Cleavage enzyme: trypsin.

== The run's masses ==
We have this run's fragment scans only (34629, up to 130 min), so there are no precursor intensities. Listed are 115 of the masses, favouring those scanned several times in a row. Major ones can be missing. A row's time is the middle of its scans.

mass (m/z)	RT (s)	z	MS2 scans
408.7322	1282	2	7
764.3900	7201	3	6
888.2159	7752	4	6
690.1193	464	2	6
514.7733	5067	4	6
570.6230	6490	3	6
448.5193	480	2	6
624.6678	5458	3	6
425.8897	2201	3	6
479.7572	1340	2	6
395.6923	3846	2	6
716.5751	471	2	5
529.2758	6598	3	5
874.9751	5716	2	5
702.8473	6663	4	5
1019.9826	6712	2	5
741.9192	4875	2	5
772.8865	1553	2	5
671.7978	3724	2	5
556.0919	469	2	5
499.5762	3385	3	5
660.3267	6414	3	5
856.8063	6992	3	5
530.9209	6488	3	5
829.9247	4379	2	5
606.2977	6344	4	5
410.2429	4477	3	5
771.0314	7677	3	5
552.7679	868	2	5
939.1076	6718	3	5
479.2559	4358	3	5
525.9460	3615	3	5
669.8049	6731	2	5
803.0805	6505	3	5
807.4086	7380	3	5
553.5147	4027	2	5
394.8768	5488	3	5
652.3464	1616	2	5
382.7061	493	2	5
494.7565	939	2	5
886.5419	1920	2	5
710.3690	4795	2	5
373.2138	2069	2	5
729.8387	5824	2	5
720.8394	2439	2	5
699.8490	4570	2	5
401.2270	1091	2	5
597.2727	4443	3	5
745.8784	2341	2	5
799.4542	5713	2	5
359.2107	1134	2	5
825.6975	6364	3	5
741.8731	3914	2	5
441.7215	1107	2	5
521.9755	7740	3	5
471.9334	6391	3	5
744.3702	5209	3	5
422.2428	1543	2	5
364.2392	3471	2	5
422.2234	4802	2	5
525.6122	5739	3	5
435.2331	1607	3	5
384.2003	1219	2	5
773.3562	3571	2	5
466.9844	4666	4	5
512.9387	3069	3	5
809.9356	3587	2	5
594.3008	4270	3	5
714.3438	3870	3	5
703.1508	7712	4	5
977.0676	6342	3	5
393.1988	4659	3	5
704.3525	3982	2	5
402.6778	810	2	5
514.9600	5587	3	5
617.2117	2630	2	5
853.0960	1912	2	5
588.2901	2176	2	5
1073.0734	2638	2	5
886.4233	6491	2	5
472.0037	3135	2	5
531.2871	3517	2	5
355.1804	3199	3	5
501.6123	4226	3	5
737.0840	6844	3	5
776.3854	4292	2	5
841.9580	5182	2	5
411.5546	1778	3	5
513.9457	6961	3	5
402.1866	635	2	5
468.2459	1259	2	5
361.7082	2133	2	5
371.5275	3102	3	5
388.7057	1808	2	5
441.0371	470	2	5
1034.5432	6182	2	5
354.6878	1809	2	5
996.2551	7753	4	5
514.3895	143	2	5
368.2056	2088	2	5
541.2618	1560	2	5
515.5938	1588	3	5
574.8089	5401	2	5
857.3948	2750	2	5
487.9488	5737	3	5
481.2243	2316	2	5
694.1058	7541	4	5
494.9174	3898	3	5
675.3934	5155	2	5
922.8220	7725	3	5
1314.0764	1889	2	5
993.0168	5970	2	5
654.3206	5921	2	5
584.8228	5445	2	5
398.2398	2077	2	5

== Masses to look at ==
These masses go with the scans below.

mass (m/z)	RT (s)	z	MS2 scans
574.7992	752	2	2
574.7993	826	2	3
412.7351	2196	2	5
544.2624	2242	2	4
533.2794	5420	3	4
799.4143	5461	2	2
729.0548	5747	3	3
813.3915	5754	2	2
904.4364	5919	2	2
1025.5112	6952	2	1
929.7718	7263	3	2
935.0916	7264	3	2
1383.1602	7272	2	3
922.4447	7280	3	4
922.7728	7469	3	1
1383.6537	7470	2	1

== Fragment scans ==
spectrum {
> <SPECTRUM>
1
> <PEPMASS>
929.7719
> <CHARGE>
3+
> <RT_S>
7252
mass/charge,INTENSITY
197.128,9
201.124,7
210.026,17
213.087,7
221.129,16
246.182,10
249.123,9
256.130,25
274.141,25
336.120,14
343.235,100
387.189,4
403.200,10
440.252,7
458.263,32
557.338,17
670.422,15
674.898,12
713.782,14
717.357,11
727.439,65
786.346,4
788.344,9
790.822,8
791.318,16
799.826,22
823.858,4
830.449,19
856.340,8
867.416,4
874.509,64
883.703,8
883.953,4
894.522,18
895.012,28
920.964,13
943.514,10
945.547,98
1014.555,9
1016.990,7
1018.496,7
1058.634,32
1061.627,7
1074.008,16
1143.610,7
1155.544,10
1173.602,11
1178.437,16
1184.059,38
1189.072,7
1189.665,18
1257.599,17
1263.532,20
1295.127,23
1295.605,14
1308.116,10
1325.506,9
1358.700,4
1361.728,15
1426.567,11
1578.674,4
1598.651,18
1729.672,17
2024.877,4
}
Peaks accounted for: {"y2 +VK": 246.18, "y3 +P": 343.24, "y4 +D": 458.26, "y5 +V": 557.34, "y6 +I": 670.42, "y7 +G": 727.44, "y8 +F": 874.51, "y9 +A": 945.55, "y10 +I": 1058.63, "y11 +M": 1189.67, "y13 +GD": 1361.73, "y19 2+": 1016.99, "y20 2+ +N": 1074.01, "y21 2+ +Y": 1155.54, "y22 2+ +G": 1184.06, "y23 2+ +F": 1257.60, "y24 2+ +T": 1308.12, "b3 +TAT": 274.14, "b12": 1263.53, "b15 +YGD": 1598.65, "b16 +M": 1729.67, "y4-H2O": 440.25, "b3-H2O": 256.13, "b4-H2O": 403.20, "int PV": 197.13, "int DP": 213.09, "int TF-CO": 221.13, "int TF": 249.12, "int YGD": 336.12}
Proposed peptide: TATFGYNAQTGEYGDMIAFGIVDPVK with a sodium ion in place of a proton (+21.982 Da); the site is not settled
Confidence: 90%
Close rivals: none in contention

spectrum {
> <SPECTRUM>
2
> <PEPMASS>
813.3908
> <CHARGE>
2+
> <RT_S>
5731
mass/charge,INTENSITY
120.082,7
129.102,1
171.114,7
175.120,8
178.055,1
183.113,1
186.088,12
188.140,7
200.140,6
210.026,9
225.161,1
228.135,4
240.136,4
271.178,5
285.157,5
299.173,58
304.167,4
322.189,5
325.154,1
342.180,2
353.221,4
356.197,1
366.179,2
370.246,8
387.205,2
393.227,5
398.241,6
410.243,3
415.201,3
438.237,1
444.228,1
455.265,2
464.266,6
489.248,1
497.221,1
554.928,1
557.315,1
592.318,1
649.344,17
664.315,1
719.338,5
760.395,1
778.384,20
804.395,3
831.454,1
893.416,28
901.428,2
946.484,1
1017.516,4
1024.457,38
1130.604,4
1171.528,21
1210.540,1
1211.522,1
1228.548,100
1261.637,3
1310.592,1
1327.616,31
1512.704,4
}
Peaks accounted for: {"y1 +R": 175.12, "y2 +F": 322.19, "y3 +A": 393.23, "y4 +A": 464.27, "y5 +Q": 592.32, "y6 +G": 649.34, "y7 +E": 778.38, "y8 +D": 893.42, "y9 +M": 1024.46, "y10 +F": 1171.53, "y11 +G": 1228.55, "y12 +V": 1327.62, "y12 2+": 664.32, "y14 +GQ": 1512.70, "b2 +IG": 171.11, "b3 +Q": 299.17, "b4 +V": 398.24, "b5 +G": 455.27, "y11-H2O": 1210.54, "y11-NH3": 1211.52, "y12-NH3": 1310.59, "y13-H2O 2+": 719.34, "b5-NH3": 438.24, "a3": 271.18, "a4": 370.25, "prec-H2O 2+": 804.40, "int GQ": 186.09, "int QV-CO": 200.14, "int QV": 228.14, "int GQV": 285.16, "int VGF": 304.17, "int GQVG": 342.18, "F immonium": 120.08}
Proposed peptide: IGQVGFMDEGQAAFR
Confidence: 99%
Close rivals: none in contention
Probably mixed in: LDHMLADAGGMQLVR/2 at m/z 813.91, with b3 366.18, b4 497.22, y8 831.45, y9 946.48, y10 1017.52, y11 1130.60

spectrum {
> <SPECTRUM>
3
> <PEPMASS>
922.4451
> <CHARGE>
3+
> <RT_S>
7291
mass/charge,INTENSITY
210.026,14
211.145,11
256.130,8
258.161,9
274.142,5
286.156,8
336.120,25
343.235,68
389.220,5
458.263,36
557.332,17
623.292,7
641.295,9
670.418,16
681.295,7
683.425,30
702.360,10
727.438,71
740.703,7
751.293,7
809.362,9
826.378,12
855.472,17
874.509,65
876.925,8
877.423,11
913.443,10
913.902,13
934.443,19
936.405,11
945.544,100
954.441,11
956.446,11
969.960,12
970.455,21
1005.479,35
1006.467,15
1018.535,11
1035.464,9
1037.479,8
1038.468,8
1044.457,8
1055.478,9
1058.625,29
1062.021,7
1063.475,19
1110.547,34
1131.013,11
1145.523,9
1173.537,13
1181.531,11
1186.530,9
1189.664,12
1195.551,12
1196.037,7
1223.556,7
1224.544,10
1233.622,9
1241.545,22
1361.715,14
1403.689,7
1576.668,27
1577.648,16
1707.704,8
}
Against scan 1, this peptide measures about 21.98 Da lighter. Shared peaks include scan 1's y5, y6, y7, y8, y9, y10, y11 and y13. Shifted by that mass: that scan's b12 to 1241.55, b15 to 1576.67, b16 to 1707.70.
Peaks accounted for: {"y3 +PVK": 343.24, "y4 +D": 458.26, "y5 +V": 557.33, "y6 +I": 670.42, "y7 +G": 727.44, "y8 +F": 874.51, "y9 +A": 945.54, "y10 +I": 1058.63, "y11 +M": 1189.66, "y13 +GD": 1361.72, "b3 +TAT": 274.14, "b6 +FGY": 641.30, "b8 +NA": 826.38, "b9 +Q": 954.44, "b10 +T": 1055.48, "b12 +GE": 1241.55, "b15 +YGD": 1576.67, "b16 +M": 1707.70, "b3-H2O": 256.13, "b6-H2O": 623.29, "b10-H2O": 1037.48, "b10-NH3": 1038.47, "int YGD": 336.12, "int IAFG": 389.22}
Proposed peptide: TATFGYNAQTGEYGDMIAFGIVDPVK
Confidence: 99%
Close rivals: none in contention

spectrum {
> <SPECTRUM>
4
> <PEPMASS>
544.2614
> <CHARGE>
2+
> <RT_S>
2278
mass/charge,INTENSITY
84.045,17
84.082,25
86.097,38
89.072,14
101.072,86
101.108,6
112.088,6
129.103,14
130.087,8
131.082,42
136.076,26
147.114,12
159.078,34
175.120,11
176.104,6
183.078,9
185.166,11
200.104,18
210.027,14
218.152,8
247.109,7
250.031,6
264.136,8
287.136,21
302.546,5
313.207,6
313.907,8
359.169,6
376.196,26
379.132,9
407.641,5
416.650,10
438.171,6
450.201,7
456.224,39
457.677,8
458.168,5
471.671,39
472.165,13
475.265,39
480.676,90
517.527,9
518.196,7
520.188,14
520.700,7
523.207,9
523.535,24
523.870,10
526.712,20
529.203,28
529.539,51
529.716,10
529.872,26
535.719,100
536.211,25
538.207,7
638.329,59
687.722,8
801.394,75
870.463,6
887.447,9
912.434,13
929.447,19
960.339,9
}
Peaks accounted for: {"y1 +R": 175.12, "y3 +NS": 376.20, "y4 +V": 475.27, "y5 +Y": 638.33, "y6 +Y": 801.39, "y7 +Q": 929.45, "b2 +SA": 159.08, "b3 +Q": 287.14, "b4 +Y": 450.20, "y3-NH3": 359.17, "y7-NH3": 912.43, "y7-H2O 2+": 456.22, "a2": 131.08, "Q-NH3 immonium": 84.05, "Q immonium": 101.07, "R-NH3 immonium": 112.09, "Y immonium": 136.08}
Proposed peptide: SAQYYVNSR
Confidence: 99%
Close rivals: none in contention

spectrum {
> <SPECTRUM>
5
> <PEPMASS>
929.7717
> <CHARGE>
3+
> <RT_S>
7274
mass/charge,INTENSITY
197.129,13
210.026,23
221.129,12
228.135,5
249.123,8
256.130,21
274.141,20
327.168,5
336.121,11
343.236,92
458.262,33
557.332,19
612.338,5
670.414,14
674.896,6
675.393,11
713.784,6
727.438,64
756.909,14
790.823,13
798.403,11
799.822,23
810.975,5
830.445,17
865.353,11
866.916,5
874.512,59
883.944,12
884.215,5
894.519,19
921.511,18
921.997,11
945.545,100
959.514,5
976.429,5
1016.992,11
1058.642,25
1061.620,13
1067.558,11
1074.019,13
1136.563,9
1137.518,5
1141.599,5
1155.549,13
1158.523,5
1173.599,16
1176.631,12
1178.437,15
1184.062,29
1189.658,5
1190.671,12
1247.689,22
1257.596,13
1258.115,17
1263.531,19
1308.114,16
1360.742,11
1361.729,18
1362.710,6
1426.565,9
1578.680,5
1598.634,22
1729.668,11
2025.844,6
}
The same precursor as scan 1 and at about the same time. Recurring here: scan 1's y11, y13, y19 2+, y20 2+, y21 2+, y22 2+, y23 2+ and y24 2+.
Peaks accounted for: {"y3 +PVK": 343.24, "y4 +D": 458.26, "y5 +V": 557.33, "y6 +I": 670.41, "y7 +G": 727.44, "y8 +F": 874.51, "y9 +A": 945.55, "y10 +I": 1058.64, "y11 +M": 1189.66, "y13 +GD": 1361.73, "y16 2+ +GE(na)Y": 866.92, "y19 2+ +AQT": 1016.99, "y20 2+ +N": 1074.02, "y21 2+ +Y": 1155.55, "y22 2+ +G": 1184.06, "y23 2+ +F": 1257.60, "y24 2+ +T": 1308.11, "b3 +TAT": 274.14, "b12": 1263.53, "b13 +Y": 1426.57, "b15 +GD": 1598.63, "b16 +M": 1729.67, "b3-H2O": 256.13, "int PV": 197.13, "int TF-CO": 221.13, "int TF": 249.12, "int YGD": 336.12}
Proposed peptide: TATFGYNAQTGEYGDMIAFGIVDPVK with a sodium ion in place of a proton (+21.982 Da); the site is not settled
Confidence: 90%
Close rivals: none in contention

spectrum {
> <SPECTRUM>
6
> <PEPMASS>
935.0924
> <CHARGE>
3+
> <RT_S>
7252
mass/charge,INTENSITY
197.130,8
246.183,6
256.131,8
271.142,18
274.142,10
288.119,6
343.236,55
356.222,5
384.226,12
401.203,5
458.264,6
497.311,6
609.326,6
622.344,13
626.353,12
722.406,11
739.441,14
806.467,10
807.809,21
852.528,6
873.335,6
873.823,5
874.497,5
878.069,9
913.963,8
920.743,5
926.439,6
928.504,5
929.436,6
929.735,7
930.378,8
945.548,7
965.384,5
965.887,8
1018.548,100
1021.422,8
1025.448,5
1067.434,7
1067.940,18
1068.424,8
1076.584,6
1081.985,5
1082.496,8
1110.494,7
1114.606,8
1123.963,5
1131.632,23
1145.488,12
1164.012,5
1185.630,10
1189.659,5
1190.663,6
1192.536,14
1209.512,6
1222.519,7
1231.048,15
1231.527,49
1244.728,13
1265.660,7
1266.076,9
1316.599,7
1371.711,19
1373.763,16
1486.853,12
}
Peaks accounted for: {"y2 +VK": 246.18, "y3 +P": 343.24, "y4 +D": 458.26, "y8": 874.50, "y9 +A": 945.55, "y11 +MI": 1189.66, "y20 2+": 1081.99, "b3 +TAT": 274.14, "b3-H2O": 256.13, "y20 2+ 13C": 1082.50, "y11 13C": 1190.66}
Proposed peptide: TATFGYNAQTGEYGDMIAFGIVDPVK + a calcium ion in place of two protons (+37.947 Da) (site open)
Confidence: 40%
Close rivals: other, probability 60%

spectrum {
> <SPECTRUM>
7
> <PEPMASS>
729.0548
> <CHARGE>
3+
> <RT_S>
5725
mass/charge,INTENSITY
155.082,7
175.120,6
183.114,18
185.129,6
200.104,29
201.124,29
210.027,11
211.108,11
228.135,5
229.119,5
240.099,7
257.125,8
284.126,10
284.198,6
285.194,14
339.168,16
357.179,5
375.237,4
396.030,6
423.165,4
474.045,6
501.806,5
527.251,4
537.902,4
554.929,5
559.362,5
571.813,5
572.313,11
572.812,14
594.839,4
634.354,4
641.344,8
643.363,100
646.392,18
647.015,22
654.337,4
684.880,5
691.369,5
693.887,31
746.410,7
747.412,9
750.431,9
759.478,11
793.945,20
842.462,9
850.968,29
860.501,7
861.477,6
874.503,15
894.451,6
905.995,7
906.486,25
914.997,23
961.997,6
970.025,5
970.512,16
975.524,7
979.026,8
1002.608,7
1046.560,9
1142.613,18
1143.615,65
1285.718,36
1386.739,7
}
Peaks accounted for: {"y1 +R": 175.12, "y3 +VT": 375.24, "y5 +AL": 559.36, "y6 +S": 646.39, "y7 +L": 759.48, "y8 +D": 874.50, "y9 +K": 1002.61, "y9 2+": 501.81, "y11 2+ +GE": 594.84, "y12 +P": 1285.72, "y12 2+": 643.36, "y13 2+ +T": 693.89, "y14 2+ +L": 750.43, "y15 2+ +S": 793.95, "y16 2+ +N": 850.97, "y17 2+ +Q": 915.00, "y18 2+ +Q": 979.03, "b2 +EV": 229.12, "b3 +Q": 357.18, "y12-H2O 2+": 634.35, "y13-H2O 2+": 684.88, "y16-NH3 2+": 842.46, "y17-H2O 2+": 906.00, "y17-NH3 2+": 906.49, "y18-H2O 2+": 970.03, "y18-NH3 2+": 970.51, "b2-H2O": 211.11, "b3-H2O": 339.17, "a2": 201.12, "int PG": 155.08, "int AL": 185.13, "int VQ": 228.14, "int QQ": 257.13, "int PGE": 284.13, "int ALV": 284.20, "int PGEKD": 527.25}
Proposed peptide: EVQQNSLTPGEKDLSALVTR
Confidence: 99%
Close rivals: none in contention

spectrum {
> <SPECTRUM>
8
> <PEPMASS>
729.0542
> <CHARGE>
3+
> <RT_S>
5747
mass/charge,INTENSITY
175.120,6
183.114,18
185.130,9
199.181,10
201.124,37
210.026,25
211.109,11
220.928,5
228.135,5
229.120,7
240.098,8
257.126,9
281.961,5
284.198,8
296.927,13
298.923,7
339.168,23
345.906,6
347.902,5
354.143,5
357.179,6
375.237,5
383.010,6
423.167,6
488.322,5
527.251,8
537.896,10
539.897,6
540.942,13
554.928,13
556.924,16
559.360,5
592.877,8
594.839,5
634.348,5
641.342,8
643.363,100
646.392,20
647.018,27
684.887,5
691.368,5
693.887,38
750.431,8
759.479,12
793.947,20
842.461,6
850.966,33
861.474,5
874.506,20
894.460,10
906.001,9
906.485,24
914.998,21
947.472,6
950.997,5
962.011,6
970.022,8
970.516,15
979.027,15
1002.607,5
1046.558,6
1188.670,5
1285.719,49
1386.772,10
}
The same precursor as scan 7 and at about the same time. Recurring here: that scan's y12, y12 2+, y13 2+, y14 2+, y15 2+, y16 2+, y17 2+ and y18 2+.
Peaks accounted for: {"y1 +R": 175.12, "y3 +VT": 375.24, "y4 +L": 488.32, "y5 +A": 559.36, "y6 +S": 646.39, "y7 +L": 759.48, "y8 +D": 874.51, "y9 +K": 1002.61, "y11 +GE": 1188.67, "y11 2+": 594.84, "y12 +P": 1285.72, "y12 2+": 643.36, "y13 +T": 1386.77, "y13 2+": 693.89, "y14 2+ +L": 750.43, "y15 2+ +S": 793.95, "y16 2+ +N": 850.97, "y17 2+ +Q": 915.00, "y18 2+ +Q": 979.03, "b2 +EV": 229.12, "b3 +Q": 357.18, "y13-H2O 2+": 684.89, "y16-NH3 2+": 842.46, "y17-H2O 2+": 906.00, "y17-NH3 2+": 906.49, "y18-H2O 2+": 970.02, "y18-NH3 2+": 970.52, "b2-H2O": 211.11, "b3-H2O": 339.17, "a2": 201.12, "int AL": 185.13, "int VQ": 228.14, "int QQ": 257.13, "int ALV": 284.20, "int PGEKD": 527.25}
Proposed peptide: EVQQNSLTPGEKDLSALVTR
Confidence: 99%
Close rivals: none in contention

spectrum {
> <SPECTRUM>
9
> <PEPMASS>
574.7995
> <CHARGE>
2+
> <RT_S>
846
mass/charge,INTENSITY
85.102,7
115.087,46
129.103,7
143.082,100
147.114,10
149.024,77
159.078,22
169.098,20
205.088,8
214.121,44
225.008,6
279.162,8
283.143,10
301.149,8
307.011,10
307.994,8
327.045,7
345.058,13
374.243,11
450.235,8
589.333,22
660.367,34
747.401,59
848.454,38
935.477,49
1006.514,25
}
Peaks accounted for: {"y1 +K": 147.11, "y3 +VQ": 374.24, "y5 +SQ": 589.33, "y6 +A": 660.37, "y7 +S": 747.40, "y8 +T": 848.45, "y9 +S": 935.48, "y10 +A": 1006.51, "b2 +AA": 143.08, "b3 +A": 214.12, "b4 +S": 301.15, "y1-H2O": 129.10, "b4-H2O": 283.14, "a2": 115.09, "int AS": 159.08}
Proposed peptide: AAASTSASQVQK
Confidence: 99%
Close rivals: none in contention

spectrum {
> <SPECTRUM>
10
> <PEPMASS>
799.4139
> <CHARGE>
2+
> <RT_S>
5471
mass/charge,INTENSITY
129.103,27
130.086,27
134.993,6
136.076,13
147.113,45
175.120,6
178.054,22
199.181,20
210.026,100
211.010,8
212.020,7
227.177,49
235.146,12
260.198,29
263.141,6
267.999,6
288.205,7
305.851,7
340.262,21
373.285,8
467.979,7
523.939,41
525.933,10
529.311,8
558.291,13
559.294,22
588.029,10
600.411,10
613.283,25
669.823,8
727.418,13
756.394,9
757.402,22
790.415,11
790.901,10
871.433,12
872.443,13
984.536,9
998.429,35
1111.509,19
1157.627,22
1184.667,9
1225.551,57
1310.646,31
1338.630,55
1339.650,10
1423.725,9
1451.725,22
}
Peaks accounted for: {"y1 +K": 147.11, "y2 +I": 260.20, "y3 +L": 373.29, "y5 +LN": 600.41, "y9 2+": 529.31, "b2 +VY": 263.14, "b8": 998.43, "b9 +L": 1111.51, "b10 +N": 1225.55, "b10 2+": 613.28, "b11 +L": 1338.63, "b11 2+": 669.82, "b12 +I": 1451.73, "y1-H2O": 129.10, "y1-NH3": 130.09, "a2": 235.15, "a11": 1310.65, "a12": 1423.73, "prec-H2O 2+": 790.42, "prec-NH3 2+": 790.90, "int LI-CO": 199.18, "int LI": 227.18, "Y immonium": 136.08}
Proposed peptide: VYYDRDADLNLIK
Confidence: 99%
Close rivals: none in contention

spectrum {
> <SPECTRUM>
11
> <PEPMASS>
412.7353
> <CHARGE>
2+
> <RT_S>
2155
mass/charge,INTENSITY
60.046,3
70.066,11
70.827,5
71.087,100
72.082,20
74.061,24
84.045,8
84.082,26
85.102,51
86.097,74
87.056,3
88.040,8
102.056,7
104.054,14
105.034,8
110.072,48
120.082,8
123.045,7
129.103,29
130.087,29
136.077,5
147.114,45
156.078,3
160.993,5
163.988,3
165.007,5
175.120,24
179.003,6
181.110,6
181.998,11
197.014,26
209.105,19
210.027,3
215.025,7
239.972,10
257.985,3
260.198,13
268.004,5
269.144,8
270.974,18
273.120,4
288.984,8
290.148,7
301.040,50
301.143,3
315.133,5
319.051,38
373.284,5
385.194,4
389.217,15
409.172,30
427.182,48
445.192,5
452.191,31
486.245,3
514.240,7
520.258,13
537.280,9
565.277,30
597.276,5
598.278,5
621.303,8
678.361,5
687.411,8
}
Peaks accounted for: {"y1 +K": 147.11, "y2 +I": 260.20, "y3 +I": 373.28, "y6 +AQD": 687.41, "b2 +HA": 209.11, "b4 +QD": 452.19, "b5 +I": 565.28, "b6 +I": 678.36, "y1-H2O": 129.10, "y1-NH3": 130.09, "a2": 181.11, "a5": 537.28, "int AQD": 315.13, "Q-NH3 immonium": 84.05, "K-NH3 immonium": 84.08, "L/I immonium": 86.10, "D immonium": 88.04, "H immonium": 110.07}
Proposed peptide: HAQDIIK
Confidence: 99%
Close rivals: none in contention

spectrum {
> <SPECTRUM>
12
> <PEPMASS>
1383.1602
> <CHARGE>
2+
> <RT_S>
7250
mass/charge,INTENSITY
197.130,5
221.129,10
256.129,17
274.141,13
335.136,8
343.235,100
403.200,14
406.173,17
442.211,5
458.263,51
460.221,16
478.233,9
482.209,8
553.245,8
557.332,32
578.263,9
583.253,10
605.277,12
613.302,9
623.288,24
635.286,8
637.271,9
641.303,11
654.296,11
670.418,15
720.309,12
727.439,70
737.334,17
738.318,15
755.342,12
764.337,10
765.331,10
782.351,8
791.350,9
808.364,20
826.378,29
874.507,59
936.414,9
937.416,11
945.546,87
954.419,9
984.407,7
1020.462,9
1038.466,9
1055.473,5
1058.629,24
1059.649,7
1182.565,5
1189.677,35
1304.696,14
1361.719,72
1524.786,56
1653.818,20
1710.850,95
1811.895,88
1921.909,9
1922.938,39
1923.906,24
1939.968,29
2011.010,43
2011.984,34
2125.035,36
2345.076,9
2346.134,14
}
The same neutral mass as scan 3, in a different charge state. Recurring here: scan 3's y5, y6, y7, y8, y9, y10, y11 and y13.
Peaks accounted for: {"y3 +PVK": 343.24, "y4 +D": 458.26, "y5 +V": 557.33, "y6 +I": 670.42, "y7 +G": 727.44, "y8 +F": 874.51, "y9 +A": 945.55, "y10 +I": 1058.63, "y11 +M": 1189.68, "y12 +D": 1304.70, "y13 +G": 1361.72, "y14 +Y": 1524.79, "y15 +E": 1653.82, "y16 +G": 1710.85, "y17 +T": 1811.90, "y18 +Q": 1939.97, "y19 +A": 2011.01, "y20 +N": 2125.04, "b3 +TAT": 274.14, "b5 +FG": 478.23, "b6 +Y": 641.30, "b7 +N": 755.34, "b8 +A": 826.38, "b10 +QT": 1055.47, "y18-NH3": 1922.94, "b3-H2O": 256.13, "b4-H2O": 403.20, "b5-H2O": 460.22, "b6-H2O": 623.29, "b7-H2O": 737.33, "b7-NH3": 738.32, "b8-H2O": 808.36, "b9-NH3": 937.42, "b10-NH3": 1038.47, "a6": 613.30, "int PV": 197.13, "int GYN": 335.14, "int GYNA": 406.17, "int FGYN": 482.21}
Proposed peptide: TATFGYNAQTGEYGDMIAFGIVDPVK
Confidence: 99%
Close rivals: none in contention

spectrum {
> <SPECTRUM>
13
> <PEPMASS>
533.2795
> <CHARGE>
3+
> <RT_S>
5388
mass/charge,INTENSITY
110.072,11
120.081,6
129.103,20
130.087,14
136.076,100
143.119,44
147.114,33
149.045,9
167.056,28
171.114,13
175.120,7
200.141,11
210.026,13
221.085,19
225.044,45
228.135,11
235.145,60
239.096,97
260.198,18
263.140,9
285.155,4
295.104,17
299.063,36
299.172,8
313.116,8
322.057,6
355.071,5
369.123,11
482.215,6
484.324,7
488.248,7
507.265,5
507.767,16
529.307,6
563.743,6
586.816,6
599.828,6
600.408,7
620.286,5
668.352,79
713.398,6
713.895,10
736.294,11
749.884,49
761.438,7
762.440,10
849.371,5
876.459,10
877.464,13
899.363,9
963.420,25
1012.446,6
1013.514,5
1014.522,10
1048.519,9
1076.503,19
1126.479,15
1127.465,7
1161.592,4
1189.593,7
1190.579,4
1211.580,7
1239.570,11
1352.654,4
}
Same neutral mass as scan 10, at another charge. The peaks in common include that scan's b2, y1, y2, y5 and y9 2+.
Peaks accounted for: {"y1 +K": 147.11, "y2 +I": 260.20, "y5 +LNL": 600.41, "y9 2+": 529.31, "y10 2+ +D": 586.82, "y11 2+ +Y": 668.35, "y12 2+ +Y": 749.88, "b2 +VY": 263.14, "y1-H2O": 129.10, "y1-NH3": 130.09, "a2": 235.15, "Y immonium": 136.08}
Proposed peptide: VYYDRDADLNLIK
Confidence: 99%
Close rivals: none in contention
Probably mixed in: AVNIALHDGGYPLVR/3 at m/z 532.29, with b2 171.11, y1 175.12, b3 285.16, y4 484.32, y7 761.44, y8 876.46

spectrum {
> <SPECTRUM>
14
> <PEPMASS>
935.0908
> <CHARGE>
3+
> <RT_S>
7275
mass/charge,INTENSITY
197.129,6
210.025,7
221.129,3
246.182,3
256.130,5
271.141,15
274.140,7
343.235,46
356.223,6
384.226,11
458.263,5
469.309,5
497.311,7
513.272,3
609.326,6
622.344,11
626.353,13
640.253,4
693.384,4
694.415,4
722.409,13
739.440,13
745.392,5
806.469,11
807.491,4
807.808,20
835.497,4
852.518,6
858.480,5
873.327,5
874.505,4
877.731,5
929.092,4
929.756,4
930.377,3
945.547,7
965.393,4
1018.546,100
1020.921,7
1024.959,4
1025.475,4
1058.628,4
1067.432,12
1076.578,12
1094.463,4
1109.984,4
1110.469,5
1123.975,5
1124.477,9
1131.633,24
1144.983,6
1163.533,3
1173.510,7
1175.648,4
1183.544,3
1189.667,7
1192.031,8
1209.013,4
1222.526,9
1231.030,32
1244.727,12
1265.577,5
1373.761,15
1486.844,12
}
Peaks accounted for: {"y2 +VK": 246.18, "y3 +P": 343.24, "y4 +D": 458.26, "y8": 874.51, "y9 +A": 945.55, "y10 +I": 1058.63, "y11 +M": 1189.67, "y19 2+": 1024.96, "y21 2+ +YN": 1163.53, "y22 2+ +G": 1192.03, "y23 2+ +F": 1265.58, "y24 3+ +T": 877.73, "b3 +TAT": 274.14, "b3-H2O": 256.13, "prec-H2O 3+": 929.09}
Proposed peptide: TATFGYNAQTGEYGDMIAFGIVDPVK + a calcium ion in place of two protons (+37.947 Da) (site open)
Confidence: 40%
Close rivals: other, probability 60%

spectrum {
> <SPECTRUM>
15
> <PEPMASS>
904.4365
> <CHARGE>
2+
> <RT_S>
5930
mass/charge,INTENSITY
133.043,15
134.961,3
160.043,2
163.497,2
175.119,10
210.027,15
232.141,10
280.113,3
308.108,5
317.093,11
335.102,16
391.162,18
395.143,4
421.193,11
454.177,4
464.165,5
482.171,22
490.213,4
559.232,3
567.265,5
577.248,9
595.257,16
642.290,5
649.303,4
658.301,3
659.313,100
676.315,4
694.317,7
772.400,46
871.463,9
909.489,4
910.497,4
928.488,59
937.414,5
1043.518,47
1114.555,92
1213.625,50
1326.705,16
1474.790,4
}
Peaks accounted for: {"y1 +R": 175.12, "y2 +G": 232.14, "y6": 659.31, "y7 +L": 772.40, "y8 +V": 871.46, "y9 +G": 928.49, "y10 +D": 1043.52, "y11 +A": 1114.56, "y12 +V": 1213.63, "y13 +L": 1326.71, "b3 +SSC(cam)": 335.10, "b4 +F": 482.17, "b5 +L": 595.26, "b6 +V": 694.32, "b9 +ADG": 937.41, "y6-NH3": 642.29, "b3-H2O": 317.09, "b4-H2O": 464.17, "b5-H2O": 577.25, "b6-H2O": 676.32, "a4": 454.18, "a5": 567.27, "int C(cam)F-CO": 280.11, "int C(cam)F": 308.11, "int SC(cam)F": 395.14, "int C(cam)FL": 421.19, "C(cam) immonium": 133.04}
Proposed peptide: SSC(cam)FLVADGVLPSNEGR
Confidence: 99%
Close rivals: none in contention

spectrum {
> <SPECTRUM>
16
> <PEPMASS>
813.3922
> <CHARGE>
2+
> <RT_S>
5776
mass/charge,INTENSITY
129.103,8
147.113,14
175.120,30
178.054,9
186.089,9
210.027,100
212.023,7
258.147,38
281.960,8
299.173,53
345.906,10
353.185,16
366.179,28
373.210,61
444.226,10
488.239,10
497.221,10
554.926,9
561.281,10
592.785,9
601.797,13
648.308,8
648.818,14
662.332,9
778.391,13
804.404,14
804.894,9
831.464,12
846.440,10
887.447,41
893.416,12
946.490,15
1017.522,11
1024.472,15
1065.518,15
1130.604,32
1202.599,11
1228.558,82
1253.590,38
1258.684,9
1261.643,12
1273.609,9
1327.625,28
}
The same precursor as scan 2. Recurring here: that scan's b3, y1, y7, y8, y9, y11 and y12.
Peaks accounted for: {"y1 +R": 175.12, "y7": 778.39, "y8 +D": 893.42, "y9 +M": 1024.47, "y11 +GF": 1228.56, "y12 +V": 1327.63, "b3 +IGQ": 299.17, "prec-H2O 2+": 804.40, "prec-NH3 2+": 804.89}
Proposed peptide: IGQVGFMDEGQAAFR
Confidence: 90%
Close rivals: none in contention
Probably mixed in: LDHMLADAGGMQLVR/2 at m/z 813.91, with b3 366.18, b4 497.22, y9 946.49, y10 1017.52, y11 1130.60, y12 1261.64

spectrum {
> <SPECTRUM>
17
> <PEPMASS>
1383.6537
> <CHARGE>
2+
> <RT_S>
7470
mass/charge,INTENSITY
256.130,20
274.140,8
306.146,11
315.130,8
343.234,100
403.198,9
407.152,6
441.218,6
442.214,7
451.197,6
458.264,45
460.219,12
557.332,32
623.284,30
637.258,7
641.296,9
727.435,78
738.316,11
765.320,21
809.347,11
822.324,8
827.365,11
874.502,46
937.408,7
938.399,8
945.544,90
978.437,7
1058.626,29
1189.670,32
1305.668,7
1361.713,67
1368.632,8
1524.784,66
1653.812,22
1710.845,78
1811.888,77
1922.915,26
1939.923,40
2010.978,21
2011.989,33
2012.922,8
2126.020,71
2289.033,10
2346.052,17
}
Compared with scan 3, the neutral mass is about 0.98 Da heavier. Recurring here: scan 3's y4, y5, y7, y8, y9, y10, y11 and y13. Moved by the same mass: that scan's b8 to 827.37.
Peaks accounted for: {"y3 +PVK": 343.23, "y4 +D": 458.26, "y5 +V": 557.33, "y7 +GI": 727.44, "y8 +F": 874.50, "y9 +A": 945.54, "y10 +I": 1058.63, "y11 +M": 1189.67, "y13 +GD": 1361.71, "y14 +Y": 1524.78, "y15 +E": 1653.81, "y16 +G": 1710.85, "y17 +T": 1811.89, "y18 +Q": 1939.92, "y19 +A": 2010.98, "y20 +N(deam)": 2126.02, "y21 +Y": 2289.03, "y22 +G": 2346.05, "b3 +TAT": 274.14, "b6 +FGY": 641.30, "b8 +N(deam)A": 827.37, "y18-NH3": 1922.92, "b3-H2O": 256.13, "b4-H2O": 403.20, "b5-H2O": 460.22, "b6-H2O": 623.28, "b7-H2O": 738.32, "b8-H2O": 809.35, "b9-H2O": 937.41, "b9-NH3": 938.40, "int TFG": 306.15, "int N(deam)AQ": 315.13, "y19 13C": 2011.99}
Proposed peptide: TATFGYN(deam)AQTGEYGDMIAFGIVDPVK
Confidence: 95%
Close rivals: none in contention

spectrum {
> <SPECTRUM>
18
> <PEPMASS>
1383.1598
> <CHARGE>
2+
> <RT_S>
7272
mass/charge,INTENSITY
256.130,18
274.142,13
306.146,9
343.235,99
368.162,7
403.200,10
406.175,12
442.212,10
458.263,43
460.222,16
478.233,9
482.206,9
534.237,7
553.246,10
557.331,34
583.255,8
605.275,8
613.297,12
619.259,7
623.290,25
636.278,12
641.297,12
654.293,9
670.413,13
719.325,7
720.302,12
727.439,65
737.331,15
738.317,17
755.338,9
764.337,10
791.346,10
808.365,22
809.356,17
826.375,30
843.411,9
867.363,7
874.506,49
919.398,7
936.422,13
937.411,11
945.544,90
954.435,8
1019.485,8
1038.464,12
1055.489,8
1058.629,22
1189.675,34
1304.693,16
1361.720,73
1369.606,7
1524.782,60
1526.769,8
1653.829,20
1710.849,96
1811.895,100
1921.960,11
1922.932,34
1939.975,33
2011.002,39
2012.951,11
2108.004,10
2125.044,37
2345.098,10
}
The same precursor as scan 12 and at about the same time. Shared peaks include that scan's y12, y13, y14, y15, y16, y17, y19 and y20.
Peaks accounted for: {"y3 +PVK": 343.24, "y4 +D": 458.26, "y5 +V": 557.33, "y6 +I": 670.41, "y7 +G": 727.44, "y8 +F": 874.51, "y9 +A": 945.54, "y10 +I": 1058.63, "y11 +M": 1189.68, "y12 +D": 1304.69, "y13 +G": 1361.72, "y14 +Y": 1524.78, "y15 +E": 1653.83, "y16 +G": 1710.85, "y17 +T": 1811.90, "y19 +AQ": 2011.00, "y20 +N": 2125.04, "b3 +TAT": 274.14, "b5 +FG": 478.23, "b6 +Y": 641.30, "b7 +N": 755.34, "b8 +A": 826.38, "b9 +Q": 954.44, "b10 +T": 1055.49, "y18-H2O": 1921.96, "y18-NH3": 1922.93, "y20-NH3": 2108.00, "b3-H2O": 256.13, "b4-H2O": 403.20, "b5-H2O": 460.22, "b6-H2O": 623.29, "b7-H2O": 737.33, "b7-NH3": 738.32, "b8-H2O": 808.37, "b8-NH3": 809.36, "b9-H2O": 936.42, "b9-NH3": 937.41, "b10-NH3": 1038.46, "a6": 613.30, "int TFG": 306.15, "int FGY": 368.16, "int GYNA": 406.18, "int FGYN": 482.21}
Proposed peptide: TATFGYNAQTGEYGDMIAFGIVDPVK
Confidence: 99%
Close rivals: none in contention

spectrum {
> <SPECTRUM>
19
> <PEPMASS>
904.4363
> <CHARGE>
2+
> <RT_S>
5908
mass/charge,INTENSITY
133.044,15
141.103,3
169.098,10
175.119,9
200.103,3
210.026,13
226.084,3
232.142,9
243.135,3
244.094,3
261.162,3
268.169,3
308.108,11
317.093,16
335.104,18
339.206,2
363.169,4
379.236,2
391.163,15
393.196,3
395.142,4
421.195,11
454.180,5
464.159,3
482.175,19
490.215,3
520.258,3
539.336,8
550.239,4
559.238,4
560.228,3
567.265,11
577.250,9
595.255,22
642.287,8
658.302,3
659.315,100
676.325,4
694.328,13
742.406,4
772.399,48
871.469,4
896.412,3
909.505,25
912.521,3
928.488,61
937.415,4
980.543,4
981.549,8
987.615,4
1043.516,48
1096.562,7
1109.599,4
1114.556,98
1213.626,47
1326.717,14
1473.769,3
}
Same precursor as scan 15 and at about the same time. Recurring here: scan 15's y6, y7, y8, y9, y10, y11, y12 and y13.
Peaks accounted for: {"y1 +R": 175.12, "y2 +G": 232.14, "y6": 659.32, "y7 +L": 772.40, "y8 +V": 871.47, "y9 +G": 928.49, "y10 +D": 1043.52, "y11 +A": 1114.56, "y12 +V": 1213.63, "y13 +L": 1326.72, "y14 +F": 1473.77, "b3 +SSC(cam)": 335.10, "b4 +F": 482.18, "b5 +L": 595.26, "b6 +V": 694.33, "b9 +ADG": 937.42, "y6-NH3": 642.29, "b3-H2O": 317.09, "b4-H2O": 464.16, "b5-H2O": 577.25, "a4": 454.18, "a5": 567.27, "int NE-H2O": 226.08, "int NE": 244.09, "int FL": 261.16, "int C(cam)F": 308.11, "int SC(cam)F": 395.14, "int C(cam)FL": 421.20, "int C(cam)FLV": 520.26, "C(cam) immonium": 133.04}
Proposed peptide: SSC(cam)FLVADGVLPSNEGR
Confidence: 99%
Close rivals: none in contention

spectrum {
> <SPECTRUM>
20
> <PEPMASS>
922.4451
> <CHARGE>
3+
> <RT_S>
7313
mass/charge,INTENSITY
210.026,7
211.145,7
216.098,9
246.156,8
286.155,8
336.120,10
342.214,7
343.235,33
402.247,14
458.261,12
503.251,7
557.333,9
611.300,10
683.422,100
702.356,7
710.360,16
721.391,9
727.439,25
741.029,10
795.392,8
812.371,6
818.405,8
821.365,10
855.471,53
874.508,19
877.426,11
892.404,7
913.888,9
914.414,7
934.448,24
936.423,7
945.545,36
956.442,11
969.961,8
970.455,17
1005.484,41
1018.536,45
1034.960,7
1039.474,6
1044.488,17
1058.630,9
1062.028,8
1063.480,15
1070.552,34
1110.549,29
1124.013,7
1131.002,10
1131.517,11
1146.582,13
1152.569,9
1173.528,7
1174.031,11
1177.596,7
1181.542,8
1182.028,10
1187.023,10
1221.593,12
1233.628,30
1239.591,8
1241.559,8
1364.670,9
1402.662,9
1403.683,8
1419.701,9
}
Same precursor as scan 3 and at about the same time. Shared peaks include scan 3's b12, y3, y4, y5, y7, y8, y9 and y10.
Peaks accounted for: {"y3 +PVK": 343.24, "y4 +D": 458.26, "y5 +V": 557.33, "y7 +GI": 727.44, "y8 +F": 874.51, "y9 +A": 945.55, "y10 +I": 1058.63, "b12": 1241.56, "y15-H2O 2+": 818.41, "b9-H2O": 936.42}
Proposed peptide: TATFGYNAQTGEYGDMIAFGIVDPVK
Confidence: 90%
Close rivals: none in contention

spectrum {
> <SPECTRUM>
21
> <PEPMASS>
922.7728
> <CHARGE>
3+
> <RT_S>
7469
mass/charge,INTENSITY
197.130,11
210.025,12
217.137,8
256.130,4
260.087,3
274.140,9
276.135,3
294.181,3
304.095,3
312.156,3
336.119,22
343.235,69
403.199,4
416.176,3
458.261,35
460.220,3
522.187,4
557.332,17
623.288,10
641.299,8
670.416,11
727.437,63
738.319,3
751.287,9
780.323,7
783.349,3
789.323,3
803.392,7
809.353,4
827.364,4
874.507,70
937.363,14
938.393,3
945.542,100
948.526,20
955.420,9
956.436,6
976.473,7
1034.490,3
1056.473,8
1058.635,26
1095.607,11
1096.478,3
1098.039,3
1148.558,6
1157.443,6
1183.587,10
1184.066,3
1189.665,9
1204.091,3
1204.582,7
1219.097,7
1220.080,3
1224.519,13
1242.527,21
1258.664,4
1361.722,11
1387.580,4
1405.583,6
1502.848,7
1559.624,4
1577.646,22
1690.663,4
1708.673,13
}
Same neutral mass as scan 17, at another charge and at about the same time. Recurring here: scan 17's y4, y5, y7, y8, y9, y10, y11 and y13.
Peaks accounted for: {"y3 +PVK": 343.24, "y4 +D": 458.26, "y5 +V": 557.33, "y6 +I": 670.42, "y7 +G": 727.44, "y8 +F": 874.51, "y9 +A": 945.54, "y10 +I": 1058.64, "y11 +M": 1189.67, "y13 +GD": 1361.72, "b3 +TAT": 274.14, "b6 +FGY": 641.30, "b8 +N(deam)A": 827.36, "b9 +Q": 955.42, "b10 +T": 1056.47, "b12 +GE": 1242.53, "b13 +Y": 1405.58, "b15 +GD": 1577.65, "b16 +M": 1708.67, "b3-H2O": 256.13, "b4-H2O": 403.20, "b5-H2O": 460.22, "b6-H2O": 623.29, "b7-H2O": 738.32, "b8-H2O": 809.35, "b9-NH3": 938.39, "b11-NH3": 1096.48, "b12-H2O": 1224.52, "b13-H2O": 1387.58, "b15-H2O": 1559.62, "b16-H2O": 1690.66, "int PV": 197.13, "int AFG": 276.14, "int GDM": 304.10, "int VDP": 312.16, "int GYN(deam)": 336.12, "int N(deam)AQT": 416.18}
Proposed peptide: TATFGYN(deam)AQTGEYGDMIAFGIVDPVK
Confidence: 95%
Close rivals: none in contention

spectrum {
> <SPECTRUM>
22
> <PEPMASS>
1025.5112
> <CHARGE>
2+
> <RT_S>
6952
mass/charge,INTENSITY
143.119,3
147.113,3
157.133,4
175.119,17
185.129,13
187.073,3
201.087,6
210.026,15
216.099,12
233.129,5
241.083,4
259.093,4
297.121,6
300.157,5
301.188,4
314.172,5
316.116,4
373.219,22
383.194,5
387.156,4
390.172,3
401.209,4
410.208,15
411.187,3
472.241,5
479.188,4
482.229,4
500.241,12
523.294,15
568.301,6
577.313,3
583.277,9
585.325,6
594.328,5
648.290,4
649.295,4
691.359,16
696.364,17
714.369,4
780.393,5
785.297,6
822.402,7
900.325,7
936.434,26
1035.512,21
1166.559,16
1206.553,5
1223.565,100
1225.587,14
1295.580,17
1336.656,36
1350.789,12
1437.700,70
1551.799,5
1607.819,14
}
Peaks accounted for: {"y1 +R": 175.12, "y3 +PT": 373.22, "y5 +GF": 577.31, "y7 +GG": 691.36, "y8 +M": 822.40, "y9 +N": 936.43, "y10 +V": 1035.51, "y11 +M": 1166.56, "y12 +G": 1223.57, "y13 +L": 1336.66, "y14 +T": 1437.70, "y16 +GI": 1607.82, "b2 +LA": 185.13, "b3 +E": 314.17, "b5 +EG": 500.24, "b7 +IT": 714.37, "y12-NH3": 1206.55, "b5-H2O": 482.23, "b7-H2O": 696.36, "a2": 157.13, "a5": 472.24, "int EG": 187.07, "int AE": 201.09, "int EE-H2O": 241.08, "int EE": 259.09, "int EGI": 300.16, "int EEG": 316.12}
Proposed peptide: LAEEGITLGMVNMGGGFPTR
Confidence: 99%
Close rivals: none in contention

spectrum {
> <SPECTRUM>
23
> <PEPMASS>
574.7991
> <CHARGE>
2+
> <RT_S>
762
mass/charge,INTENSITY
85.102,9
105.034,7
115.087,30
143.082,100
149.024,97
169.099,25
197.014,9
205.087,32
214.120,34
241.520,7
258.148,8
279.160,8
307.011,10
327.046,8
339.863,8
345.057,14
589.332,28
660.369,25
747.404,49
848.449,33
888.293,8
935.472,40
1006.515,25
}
The same precursor as scan 9. Shared peaks include scan 9's b2, b3, y5, y6, y7, y8, y9 and y10.
Peaks accounted for: {"y5": 589.33, "y6 +A": 660.37, "y7 +S": 747.40, "y8 +T": 848.45, "y9 +S": 935.47, "y10 +A": 1006.52, "b2 +AA": 143.08, "b3 +A": 214.12, "y2-NH3": 258.15, "a2": 115.09}
Proposed peptide: AAASTSASQVQK
Confidence: 99%
Close rivals: none in contention

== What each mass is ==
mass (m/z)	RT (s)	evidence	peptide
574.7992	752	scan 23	AAASTSASQVQK
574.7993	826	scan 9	AAASTSASQVQK
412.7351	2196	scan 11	HAQDIIK
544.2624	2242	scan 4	SAQYYVNSR
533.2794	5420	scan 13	VYYDRDADLNLIK
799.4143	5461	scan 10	VYYDRDADLNLIK
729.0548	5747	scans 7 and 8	EVQQNSLTPGEKDLSALVTR
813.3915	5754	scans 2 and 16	IGQVGFMDEGQAAFR
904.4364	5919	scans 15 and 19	SSC(cam)FLVADGVLPSNEGR
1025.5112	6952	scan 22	LAEEGITLGMVNMGGGFPTR
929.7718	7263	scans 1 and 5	TATFGYNAQTGEYGDMIAFGIVDPVK with a sodium ion in place of a proton (+21.982 Da) (unlocalised)
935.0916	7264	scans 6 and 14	TATFGYNAQTGEYGDMIAFGIVDPVK with a calcium ion in place of two protons (+37.947 Da); the site is not settled (only a guess)
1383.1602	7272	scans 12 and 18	TATFGYNAQTGEYGDMIAFGIVDPVK
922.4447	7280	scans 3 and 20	TATFGYNAQTGEYGDMIAFGIVDPVK
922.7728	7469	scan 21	TATFGYN(deam)AQTGEYGDMIAFGIVDPVK
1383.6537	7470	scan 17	TATFGYN(deam)AQTGEYGDMIAFGIVDPVK